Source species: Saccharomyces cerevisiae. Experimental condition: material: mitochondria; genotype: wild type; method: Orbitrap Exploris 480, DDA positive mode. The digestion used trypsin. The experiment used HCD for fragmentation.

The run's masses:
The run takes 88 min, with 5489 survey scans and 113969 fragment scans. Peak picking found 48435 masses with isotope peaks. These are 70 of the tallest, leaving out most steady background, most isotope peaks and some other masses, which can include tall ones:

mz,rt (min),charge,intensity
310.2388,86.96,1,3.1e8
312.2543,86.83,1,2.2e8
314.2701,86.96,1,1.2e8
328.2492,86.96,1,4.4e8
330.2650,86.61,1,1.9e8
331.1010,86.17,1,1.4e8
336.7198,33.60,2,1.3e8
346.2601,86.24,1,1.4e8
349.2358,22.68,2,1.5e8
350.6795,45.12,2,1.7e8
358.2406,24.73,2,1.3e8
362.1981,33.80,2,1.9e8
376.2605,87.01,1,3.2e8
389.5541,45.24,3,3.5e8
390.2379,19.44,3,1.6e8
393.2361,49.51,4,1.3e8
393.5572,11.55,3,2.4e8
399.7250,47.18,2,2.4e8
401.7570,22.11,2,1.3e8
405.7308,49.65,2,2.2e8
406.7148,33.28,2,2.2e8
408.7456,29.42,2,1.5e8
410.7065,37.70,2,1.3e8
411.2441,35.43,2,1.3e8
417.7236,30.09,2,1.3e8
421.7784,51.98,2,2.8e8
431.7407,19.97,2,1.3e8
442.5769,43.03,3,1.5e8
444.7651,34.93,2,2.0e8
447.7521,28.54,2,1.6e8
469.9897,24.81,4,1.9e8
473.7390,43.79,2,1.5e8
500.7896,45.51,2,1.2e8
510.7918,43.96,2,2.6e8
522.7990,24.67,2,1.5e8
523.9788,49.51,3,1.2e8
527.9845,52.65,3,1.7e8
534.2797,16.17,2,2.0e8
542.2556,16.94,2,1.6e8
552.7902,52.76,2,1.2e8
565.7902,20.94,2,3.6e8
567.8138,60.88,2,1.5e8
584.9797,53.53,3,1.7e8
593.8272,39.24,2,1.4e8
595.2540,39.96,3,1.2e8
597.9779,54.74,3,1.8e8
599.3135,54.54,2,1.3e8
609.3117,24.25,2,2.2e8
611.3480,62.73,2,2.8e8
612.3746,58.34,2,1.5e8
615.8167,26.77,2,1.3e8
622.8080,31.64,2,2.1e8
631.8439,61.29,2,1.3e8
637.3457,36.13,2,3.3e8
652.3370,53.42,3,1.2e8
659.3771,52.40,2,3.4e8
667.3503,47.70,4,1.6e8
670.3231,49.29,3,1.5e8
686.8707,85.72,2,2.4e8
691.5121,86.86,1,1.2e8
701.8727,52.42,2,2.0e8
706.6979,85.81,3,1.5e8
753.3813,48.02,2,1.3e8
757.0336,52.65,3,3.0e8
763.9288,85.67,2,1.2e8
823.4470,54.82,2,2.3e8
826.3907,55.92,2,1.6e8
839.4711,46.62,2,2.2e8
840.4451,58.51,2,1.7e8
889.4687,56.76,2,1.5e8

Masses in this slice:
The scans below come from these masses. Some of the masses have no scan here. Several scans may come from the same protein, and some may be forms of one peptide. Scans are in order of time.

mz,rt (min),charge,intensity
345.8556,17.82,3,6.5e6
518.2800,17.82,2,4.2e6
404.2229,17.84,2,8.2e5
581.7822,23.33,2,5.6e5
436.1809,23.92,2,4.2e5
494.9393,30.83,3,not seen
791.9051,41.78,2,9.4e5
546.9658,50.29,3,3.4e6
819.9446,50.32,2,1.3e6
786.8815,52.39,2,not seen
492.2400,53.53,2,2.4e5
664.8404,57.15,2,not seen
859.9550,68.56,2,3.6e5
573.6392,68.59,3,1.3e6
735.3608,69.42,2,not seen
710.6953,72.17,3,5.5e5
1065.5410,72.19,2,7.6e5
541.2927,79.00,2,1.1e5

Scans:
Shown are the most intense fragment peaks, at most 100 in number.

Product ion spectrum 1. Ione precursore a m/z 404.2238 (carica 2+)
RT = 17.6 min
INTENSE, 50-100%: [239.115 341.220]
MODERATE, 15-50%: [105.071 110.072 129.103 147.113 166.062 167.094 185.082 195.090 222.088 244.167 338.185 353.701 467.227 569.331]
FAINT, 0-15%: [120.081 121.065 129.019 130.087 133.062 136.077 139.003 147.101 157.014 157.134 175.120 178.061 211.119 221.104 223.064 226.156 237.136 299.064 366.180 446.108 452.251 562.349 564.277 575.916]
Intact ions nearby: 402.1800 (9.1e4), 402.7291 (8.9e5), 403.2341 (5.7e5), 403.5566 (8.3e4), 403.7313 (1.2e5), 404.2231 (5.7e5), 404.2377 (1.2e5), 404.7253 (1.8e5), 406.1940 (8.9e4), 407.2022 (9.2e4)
Peptide: THVEPPK
Reliability: 99%
Next best: none
Fragment matches: imm H (110.072); y1-H2O (129.103); y1-NH3 (130.087); y1 (147.113); a2 (211.119); b2-H2O (221.104); y2-H2O (226.156); int. HV (237.136); b2 (239.115); y2 (244.167); b3 (338.185); y3 (341.220); y6++ (353.701); int. HVE (366.180); y4-H2O (452.251); b4 (467.227); b5 (564.277); y5 (569.331)

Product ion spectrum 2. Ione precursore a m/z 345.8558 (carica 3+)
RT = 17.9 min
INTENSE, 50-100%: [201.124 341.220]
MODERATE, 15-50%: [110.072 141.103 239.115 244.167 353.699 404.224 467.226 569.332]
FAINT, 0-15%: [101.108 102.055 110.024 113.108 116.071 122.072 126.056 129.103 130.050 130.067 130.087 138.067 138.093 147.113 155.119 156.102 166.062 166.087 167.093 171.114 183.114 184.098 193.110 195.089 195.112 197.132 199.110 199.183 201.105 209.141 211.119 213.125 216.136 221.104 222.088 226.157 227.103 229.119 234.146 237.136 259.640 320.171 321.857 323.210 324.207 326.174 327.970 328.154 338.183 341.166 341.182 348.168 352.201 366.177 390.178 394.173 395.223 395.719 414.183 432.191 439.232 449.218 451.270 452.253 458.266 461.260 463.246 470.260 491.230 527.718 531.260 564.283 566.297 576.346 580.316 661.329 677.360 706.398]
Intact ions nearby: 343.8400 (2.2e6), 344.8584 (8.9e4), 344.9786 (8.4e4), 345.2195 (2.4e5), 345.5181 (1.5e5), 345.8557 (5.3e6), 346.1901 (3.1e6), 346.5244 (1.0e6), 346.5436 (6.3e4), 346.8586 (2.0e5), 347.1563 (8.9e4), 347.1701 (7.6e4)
Compared with scan 1, the neutral mass is about 228.11 Da heavier. The two peak together, so the shorter may have broken off the longer in the ion source. The peaks in common include that scan's y1, y2, y3, y5 and y6++. Moved by the same mass: that scan's b2 to 467.226 (b4 here), b3 to 566.297 (b5 here).
Peptide: DLTHVEPPK
Reliability: 99%
Next best: none
Fragment matches: imm K (101.108); imm E (102.055); imm H (110.072); y1-H2O (129.103); y1-NH3 (130.087); y1 (147.113); y3++ (171.114); int. PP (195.112); int. EP-CO (199.110); a2 (201.124); int. HV-CO (209.141); int. TH-CO (211.119); int. TH-H2O (221.104); y2-H2O (226.157); int. EP (227.103); b2 (229.119); int. HV (237.136); int. TH (239.115); y2 (244.167); int. THV-H2O (320.171); y3-H2O (323.210); int. VEP (326.174); int. THV (338.183); y3 (341.220); b6++ (348.168); int. LTH (352.201); y6++ (353.699); int. HVE (366.177); y7-H2O++ (395.223); y7++ (404.224); a4 (439.232); b4-H2O (449.218); int. LTHV (451.270); y4-H2O (452.253); b4 (467.226); y4 (470.260); b5 (566.297); y5 (569.332); y6 (706.398)

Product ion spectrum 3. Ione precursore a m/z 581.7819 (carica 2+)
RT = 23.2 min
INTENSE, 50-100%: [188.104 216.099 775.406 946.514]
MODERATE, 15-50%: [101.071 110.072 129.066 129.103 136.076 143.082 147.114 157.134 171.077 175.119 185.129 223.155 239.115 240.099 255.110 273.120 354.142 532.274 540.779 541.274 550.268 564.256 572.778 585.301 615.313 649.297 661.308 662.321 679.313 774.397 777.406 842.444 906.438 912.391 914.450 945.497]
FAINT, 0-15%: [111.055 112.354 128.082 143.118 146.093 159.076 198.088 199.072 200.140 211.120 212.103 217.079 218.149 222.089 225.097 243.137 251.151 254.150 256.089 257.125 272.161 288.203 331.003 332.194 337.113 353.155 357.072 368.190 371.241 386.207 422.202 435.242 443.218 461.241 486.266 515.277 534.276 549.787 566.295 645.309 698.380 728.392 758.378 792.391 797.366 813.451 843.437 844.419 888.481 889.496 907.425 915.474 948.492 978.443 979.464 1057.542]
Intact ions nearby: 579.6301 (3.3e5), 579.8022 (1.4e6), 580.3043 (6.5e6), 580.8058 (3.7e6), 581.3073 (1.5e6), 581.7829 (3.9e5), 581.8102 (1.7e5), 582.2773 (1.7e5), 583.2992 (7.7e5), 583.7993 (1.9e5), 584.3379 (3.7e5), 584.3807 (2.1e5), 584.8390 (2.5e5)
Peptide: QQNIEDM[+15.9949]LR
Reliability: 99%
Next best: none
Fragment matches: a1 (101.071); y1 (175.119); b2-H2O (239.115); b2-NH3 (240.099); b2 (257.125); y2 (288.203); b3-H2O (353.155); b3-NH3 (354.142); y3-CH4SO (371.241); y3 (435.242); y4-CH4SO (486.266); p-CH4SO++ (549.787); y4 (550.268); p-H2O++ (572.778); y5-CH4SO (615.313); y5-H2O (661.308); y5 (679.313); y6-CH4SO (728.392); y6 (792.391); y7-CH4SO (842.444); y7 (906.438)
Probable co-eluting peptide: NTGLLEAENAK (2+), giving y1 (147.114); b2 (216.099); y2 (218.149); b3 (273.120); y3 (332.194); b4 (386.207); y5 (532.274); y7 (774.397)

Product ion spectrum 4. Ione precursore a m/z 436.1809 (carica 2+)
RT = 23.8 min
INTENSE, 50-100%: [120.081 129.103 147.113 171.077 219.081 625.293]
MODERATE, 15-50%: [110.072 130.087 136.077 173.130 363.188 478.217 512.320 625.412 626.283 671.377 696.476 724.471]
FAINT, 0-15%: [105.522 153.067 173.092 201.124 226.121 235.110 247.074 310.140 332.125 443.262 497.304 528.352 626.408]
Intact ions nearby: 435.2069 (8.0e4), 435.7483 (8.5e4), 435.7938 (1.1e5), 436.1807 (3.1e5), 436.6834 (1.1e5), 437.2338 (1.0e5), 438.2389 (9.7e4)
Peptide: DMFDSEK
Reliability: 95%
Next best: none
Fragment matches: imm F (120.081); y1-H2O (129.103); y1-NH3 (130.087); y1 (147.113); a2 (219.081); b2 (247.074); y3 (363.188); y4 (478.217); y5 (625.293)

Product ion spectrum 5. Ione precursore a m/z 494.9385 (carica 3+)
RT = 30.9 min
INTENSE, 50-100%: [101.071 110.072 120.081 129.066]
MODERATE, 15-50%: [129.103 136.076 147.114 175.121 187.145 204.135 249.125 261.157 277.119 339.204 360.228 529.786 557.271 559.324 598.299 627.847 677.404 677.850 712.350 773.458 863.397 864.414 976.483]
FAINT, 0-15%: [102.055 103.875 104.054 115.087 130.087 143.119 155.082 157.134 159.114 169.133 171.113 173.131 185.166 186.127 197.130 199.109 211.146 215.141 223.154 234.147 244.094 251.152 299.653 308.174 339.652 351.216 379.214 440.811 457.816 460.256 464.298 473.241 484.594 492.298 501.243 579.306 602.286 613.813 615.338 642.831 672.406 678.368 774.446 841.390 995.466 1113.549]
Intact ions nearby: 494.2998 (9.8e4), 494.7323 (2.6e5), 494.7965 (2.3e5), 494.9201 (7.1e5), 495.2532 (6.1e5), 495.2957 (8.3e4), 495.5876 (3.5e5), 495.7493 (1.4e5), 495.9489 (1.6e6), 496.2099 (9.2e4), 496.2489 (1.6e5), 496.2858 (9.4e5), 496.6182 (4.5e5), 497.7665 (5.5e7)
Peptide: KKIYDQFGADAVK
Reliability: 60%
Next best: LDPVIGRDEEIAR (20%)
More than one peptide fits the precursor and some of the fragments.
Fragment matches (best match): imm Q (101.071); imm F (120.081); b2++ (129.103); y1-NH3 (130.087); imm Y (136.076); y1 (147.114); y3++ (159.114); y10++ (557.271); y11++ (613.813)
Probable co-eluting peptide: GAAGIHLEDQMVGGK (3+), giving b2 (129.066); y2 (204.135); y3 (261.157); y4 (360.228); y8 (863.397); y9 (976.483); y10 (1113.549)

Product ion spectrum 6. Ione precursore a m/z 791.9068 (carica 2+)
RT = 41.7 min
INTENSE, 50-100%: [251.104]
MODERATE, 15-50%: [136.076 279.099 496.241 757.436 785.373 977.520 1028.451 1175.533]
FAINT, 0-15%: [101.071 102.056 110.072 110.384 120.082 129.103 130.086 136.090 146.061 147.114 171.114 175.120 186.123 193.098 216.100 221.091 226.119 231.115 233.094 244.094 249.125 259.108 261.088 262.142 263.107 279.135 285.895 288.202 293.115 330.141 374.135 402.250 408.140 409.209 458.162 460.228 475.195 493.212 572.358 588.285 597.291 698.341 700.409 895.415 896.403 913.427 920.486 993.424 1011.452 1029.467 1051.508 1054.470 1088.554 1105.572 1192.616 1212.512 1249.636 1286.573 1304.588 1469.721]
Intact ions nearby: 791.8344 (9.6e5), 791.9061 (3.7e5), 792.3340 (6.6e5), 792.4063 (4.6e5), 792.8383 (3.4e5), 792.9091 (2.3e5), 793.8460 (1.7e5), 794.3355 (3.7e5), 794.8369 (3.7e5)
Peptide: IGYGSQGYGQGLNLR
Reliability: 99%
Next best: none
Fragment matches: imm Q (101.071); imm Y (136.076); b2 (171.114); y1 (175.120); y2 (288.202); int. GSQG (330.141); y3 (402.250); y5 (572.358); b6-H2O (588.285); y13-NH3++ (698.341); y6 (700.409); y7 (757.436); y8 (920.486); y9 (977.520); b10-H2O (993.424); b10 (1011.452); y10-NH3 (1088.554); y10 (1105.572); y11 (1192.616); y12 (1249.636); y14 (1469.721)

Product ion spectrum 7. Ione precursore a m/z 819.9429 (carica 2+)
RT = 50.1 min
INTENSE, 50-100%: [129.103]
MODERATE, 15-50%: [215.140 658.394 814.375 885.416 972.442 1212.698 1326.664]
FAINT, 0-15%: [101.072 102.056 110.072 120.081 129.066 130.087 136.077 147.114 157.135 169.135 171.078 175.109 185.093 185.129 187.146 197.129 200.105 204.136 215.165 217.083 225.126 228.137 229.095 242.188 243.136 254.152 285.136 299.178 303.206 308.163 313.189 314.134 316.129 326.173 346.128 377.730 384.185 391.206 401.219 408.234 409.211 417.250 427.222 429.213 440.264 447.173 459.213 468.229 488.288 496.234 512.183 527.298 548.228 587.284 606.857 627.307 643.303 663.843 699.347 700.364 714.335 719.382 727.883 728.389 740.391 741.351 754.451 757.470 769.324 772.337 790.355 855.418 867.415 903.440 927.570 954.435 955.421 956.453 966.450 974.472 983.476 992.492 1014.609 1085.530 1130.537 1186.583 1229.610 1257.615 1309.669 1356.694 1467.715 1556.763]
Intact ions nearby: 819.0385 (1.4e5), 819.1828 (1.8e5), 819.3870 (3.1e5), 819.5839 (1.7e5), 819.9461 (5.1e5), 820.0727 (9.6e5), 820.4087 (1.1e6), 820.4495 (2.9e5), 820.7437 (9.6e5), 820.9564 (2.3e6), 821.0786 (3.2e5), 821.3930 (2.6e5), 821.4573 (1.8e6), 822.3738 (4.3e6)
Peptide: ALKPVFQDLYESTK
Reliability: 99%
Next best: none
Fragment matches: imm Q (101.072); imm E (102.056); imm F (120.081); y1-H2O (129.103); y1-NH3 (130.087); imm Y (136.077); y1 (147.114); a2 (157.135); b2 (185.129); y5 (627.307); y11++ (663.843); y12-NH3++ (719.382); y12++ (727.883); y12++ isotope (728.389); y6 (740.391); y7 (855.418); y8-NH3 (966.450); y8 (983.476); y9 (1130.537); y10 (1229.610); y11 (1326.664)

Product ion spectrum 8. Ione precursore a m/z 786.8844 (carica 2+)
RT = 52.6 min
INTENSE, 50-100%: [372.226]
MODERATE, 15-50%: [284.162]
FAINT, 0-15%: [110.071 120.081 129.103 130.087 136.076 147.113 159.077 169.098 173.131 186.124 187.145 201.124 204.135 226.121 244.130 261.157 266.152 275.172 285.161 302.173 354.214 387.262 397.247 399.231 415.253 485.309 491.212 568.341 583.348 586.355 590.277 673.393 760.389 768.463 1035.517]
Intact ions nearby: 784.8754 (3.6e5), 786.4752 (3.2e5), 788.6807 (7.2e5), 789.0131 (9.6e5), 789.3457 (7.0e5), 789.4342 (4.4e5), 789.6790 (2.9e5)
Peptide: LSSSYFQGIVDDNK
Reliability: 90%
Next best: none
Fragment matches: imm F (120.081); y1-H2O (129.103); y1-NH3 (130.087); imm Y (136.076); y1 (147.113); a2 (173.131); b2 (201.124); y2-NH3 (244.130); y2 (261.157); y4 (491.212); y5 (590.277); y7 (760.389); y9 (1035.517)

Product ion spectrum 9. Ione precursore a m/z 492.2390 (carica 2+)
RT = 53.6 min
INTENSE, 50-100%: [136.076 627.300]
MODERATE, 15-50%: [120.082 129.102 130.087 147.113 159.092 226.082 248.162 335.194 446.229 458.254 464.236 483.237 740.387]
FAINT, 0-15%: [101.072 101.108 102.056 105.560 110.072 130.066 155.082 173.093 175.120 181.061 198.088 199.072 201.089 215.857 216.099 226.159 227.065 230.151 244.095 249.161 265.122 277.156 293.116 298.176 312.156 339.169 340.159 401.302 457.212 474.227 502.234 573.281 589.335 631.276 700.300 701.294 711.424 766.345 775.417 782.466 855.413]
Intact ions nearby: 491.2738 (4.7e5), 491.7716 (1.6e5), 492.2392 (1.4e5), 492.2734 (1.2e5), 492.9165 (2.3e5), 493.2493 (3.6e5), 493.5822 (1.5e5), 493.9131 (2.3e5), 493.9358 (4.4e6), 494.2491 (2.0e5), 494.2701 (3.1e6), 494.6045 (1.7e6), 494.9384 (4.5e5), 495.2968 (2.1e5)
Relative to scan 7, this peptide measures about 655.41 Da lighter. Recurring here: that scan's y1, y5, y6 and y7.
Peptide: QDLYESTK
Reliability: 99%
Next best: none
Fragment matches: a1 (101.072); imm K (101.108); imm E (102.056); y1-H2O (129.102); y1-NH3 (130.087); imm Y (136.076); y1 (147.113); a2 (216.099); b2-H2O (226.082); b2-NH3 (227.065); y2-H2O (230.151); b2 (244.095); y2 (248.162); int. LY-CO (249.161); int. LY (277.156); int. YE (293.116); y3 (335.194); b3-H2O (339.169); y4-H2O (446.229); y4 (464.236); p-H2O++ (483.237); b4-H2O (502.234); y5 (627.300); b5-H2O (631.276); y6 (740.387); y7 (855.413)

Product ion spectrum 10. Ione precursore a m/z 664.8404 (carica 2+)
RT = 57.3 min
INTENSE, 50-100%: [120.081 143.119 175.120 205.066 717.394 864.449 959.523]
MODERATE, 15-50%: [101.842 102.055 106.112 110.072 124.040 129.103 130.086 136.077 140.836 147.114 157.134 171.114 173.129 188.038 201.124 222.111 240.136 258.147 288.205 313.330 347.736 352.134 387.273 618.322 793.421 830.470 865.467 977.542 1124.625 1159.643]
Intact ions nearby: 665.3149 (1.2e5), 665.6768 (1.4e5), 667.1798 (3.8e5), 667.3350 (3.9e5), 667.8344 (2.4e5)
Peptide: GM[+15.9949]FLAQYDVLR
Reliability: 99%
Next best: none
Fragment matches: imm F (120.081); imm Y (136.077); y1 (175.120); b2 (205.066); y2 (288.205); b3 (352.134); y3 (387.273); y6 (793.421); y7 (864.449); y8-H2O (959.523); y8 (977.542); y9 (1124.625)

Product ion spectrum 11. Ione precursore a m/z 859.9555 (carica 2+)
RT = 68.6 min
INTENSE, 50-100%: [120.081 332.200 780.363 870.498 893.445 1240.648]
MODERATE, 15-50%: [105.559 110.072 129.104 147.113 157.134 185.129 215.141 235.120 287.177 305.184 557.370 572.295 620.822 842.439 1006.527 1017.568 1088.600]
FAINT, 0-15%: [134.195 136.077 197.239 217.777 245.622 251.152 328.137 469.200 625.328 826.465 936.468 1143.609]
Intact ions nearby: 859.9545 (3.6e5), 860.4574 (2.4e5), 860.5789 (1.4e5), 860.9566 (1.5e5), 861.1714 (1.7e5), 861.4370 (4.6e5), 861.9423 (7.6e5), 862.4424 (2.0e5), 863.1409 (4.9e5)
Peptide: ALFFPHLIGTAMDGTK
Reliability: 99%
Next best: none
Fragment matches: imm H (110.072); imm F (120.081); y1-H2O (129.104); y1 (147.113); a2 (157.134); b2 (185.129); int. PH (235.120); int. HL (251.152); y3 (305.184); b3 (332.200); y11++ (572.295); y12++ (620.822); y8 (780.363); b7 (826.465); y9 (893.445); y10 (1006.527); y12 (1240.648)

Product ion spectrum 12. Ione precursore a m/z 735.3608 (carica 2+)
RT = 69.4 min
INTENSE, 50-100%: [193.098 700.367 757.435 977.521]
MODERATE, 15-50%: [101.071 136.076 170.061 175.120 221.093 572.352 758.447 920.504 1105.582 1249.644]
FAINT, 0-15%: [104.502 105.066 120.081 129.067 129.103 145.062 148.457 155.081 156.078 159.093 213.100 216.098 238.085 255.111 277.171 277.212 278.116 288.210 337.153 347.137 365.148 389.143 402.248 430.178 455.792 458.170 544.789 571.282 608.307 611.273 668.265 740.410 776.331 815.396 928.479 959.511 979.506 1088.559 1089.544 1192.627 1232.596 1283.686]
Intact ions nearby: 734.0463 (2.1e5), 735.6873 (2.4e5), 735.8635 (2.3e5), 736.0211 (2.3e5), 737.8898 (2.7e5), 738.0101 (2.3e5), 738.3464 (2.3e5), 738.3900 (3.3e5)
Compared with scan 6, this peptide measures about 113.09 Da lighter. Recurring here: scan 6's y3, y5, y7, y8, y9, y10, y11 and y12.
Peptide: GYGSQGYGQGLNLR
Reliability: 99%
Next best: none
Fragment matches: imm Q (101.071); imm Y (136.076); int. GS (145.062); y1 (175.120); a2 (193.098); int. SQ (216.098); b2 (221.093); b3 (278.116); a4 (337.153); b4-H2O (347.137); b4 (365.148); y3 (402.248); y10-NH3++ (544.789); y5 (572.352); y7-NH3 (740.410); y7 (757.435); y8 (920.504); y9 (977.521); y10-NH3 (1088.559); y10 (1105.582); y11 (1192.627); y12-NH3 (1232.596); y12 (1249.644)

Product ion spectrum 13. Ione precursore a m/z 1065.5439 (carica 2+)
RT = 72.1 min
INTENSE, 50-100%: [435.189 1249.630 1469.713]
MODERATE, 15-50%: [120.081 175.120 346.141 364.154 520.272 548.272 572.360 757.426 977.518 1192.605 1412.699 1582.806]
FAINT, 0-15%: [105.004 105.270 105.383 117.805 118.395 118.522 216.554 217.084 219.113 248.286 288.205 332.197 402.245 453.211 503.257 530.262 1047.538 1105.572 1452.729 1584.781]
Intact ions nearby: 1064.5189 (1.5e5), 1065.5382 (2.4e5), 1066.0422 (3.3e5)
Compared with scan 6, the neutral mass is about 547.27 Da heavier. The peaks in common include that scan's y3, y5, y7, y9, y10, y11, y12 and y14.
Peptide: DTFALIGYGSQGYGQGLNLR
Reliability: 99%
Next best: none
Fragment matches: imm F (120.081); y1 (175.120); b2 (217.084); int. FA (219.113); y2 (288.205); int. FAL (332.197); b3-H2O (346.141); b3 (364.154); y3 (402.245); b4 (435.189); b5-H2O (530.262); b5 (548.272); y5 (572.360); y7 (757.426); y9 (977.518); y10 (1105.572); y11 (1192.605); y12 (1249.630); y13 (1412.699); y14 (1469.713); y15 (1582.806)

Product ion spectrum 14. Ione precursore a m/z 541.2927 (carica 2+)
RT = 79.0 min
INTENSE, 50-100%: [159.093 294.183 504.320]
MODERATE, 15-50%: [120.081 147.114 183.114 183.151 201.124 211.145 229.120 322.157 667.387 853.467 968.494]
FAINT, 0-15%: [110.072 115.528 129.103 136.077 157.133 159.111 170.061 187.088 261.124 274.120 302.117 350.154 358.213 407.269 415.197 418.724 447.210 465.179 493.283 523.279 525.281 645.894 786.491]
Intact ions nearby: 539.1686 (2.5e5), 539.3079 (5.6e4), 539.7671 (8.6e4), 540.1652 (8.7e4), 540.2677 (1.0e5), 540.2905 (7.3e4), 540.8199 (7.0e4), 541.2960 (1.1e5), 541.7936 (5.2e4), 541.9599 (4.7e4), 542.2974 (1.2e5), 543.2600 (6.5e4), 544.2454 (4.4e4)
Peptide: LDWYPIFK
Reliability: 99%
Next best: none
Fragment matches: imm F (120.081); y1-H2O (129.103); imm Y (136.077); y1 (147.114); imm W (159.093); int. PI-CO (183.151); a2 (201.124); int. PI (211.145); b2 (229.120); int. YP (261.124); int. DW-CO (274.120); y2 (294.183); int. DW (302.117); int. WY-CO (322.157); int. WY (350.154); int. PIF (358.213); y3 (407.269); b3 (415.197); y6-NH3++ (418.724); int. DWY (465.179); y4 (504.320); y5 (667.387); y6 (853.467); y7 (968.494)

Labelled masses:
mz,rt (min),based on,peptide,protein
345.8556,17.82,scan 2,DLTHVEPPK,ILV5
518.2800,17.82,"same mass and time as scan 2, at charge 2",DLTHVEPPK,ILV5
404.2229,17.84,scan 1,THVEPPK,ILV5
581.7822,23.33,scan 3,QQNIEDM[+15.9949]LR,ATP10
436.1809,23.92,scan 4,DMFDSEK,ATP10
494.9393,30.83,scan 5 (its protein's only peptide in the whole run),KKIYDQFGADAVK (uncertain),"SCJ1, if the peptide is right (rests on one peptide)"
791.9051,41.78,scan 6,IGYGSQGYGQGLNLR,ILV5
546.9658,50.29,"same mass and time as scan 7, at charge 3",ALKPVFQDLYESTK,ILV5
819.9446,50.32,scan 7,ALKPVFQDLYESTK,ILV5
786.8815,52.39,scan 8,LSSSYFQGIVDDNK,ATP10
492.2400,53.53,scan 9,QDLYESTK,ILV5
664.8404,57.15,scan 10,GM[+15.9949]FLAQYDVLR,ILV5
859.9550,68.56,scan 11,ALFFPHLIGTAMDGTK,ATP10
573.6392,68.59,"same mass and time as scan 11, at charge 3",ALFFPHLIGTAMDGTK,ATP10
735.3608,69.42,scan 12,GYGSQGYGQGLNLR,ILV5
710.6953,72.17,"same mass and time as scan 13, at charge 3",DTFALIGYGSQGYGQGLNLR,ILV5
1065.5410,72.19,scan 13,DTFALIGYGSQGYGQGLNLR,ILV5
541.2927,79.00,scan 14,LDWYPIFK,ILV5

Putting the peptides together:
- Scans 1, 2, 6, 7, 9, 10, 12, 13 and 14: 9 peptides of Ketol-acid reductoisomerase, mitochondrial (ILV5, P06168). These scans cover residues 78-97, 179-187, 269-279, 325-332 and 334-347 of its 395 residues.
- Scans 3, 4, 8 and 11: 4 peptides of Mitochondrial ATPase complex subunit ATP10 (ATP10, P18496). These scans cover residues 64-70, 113-137 and 154-167 of its 279 residues.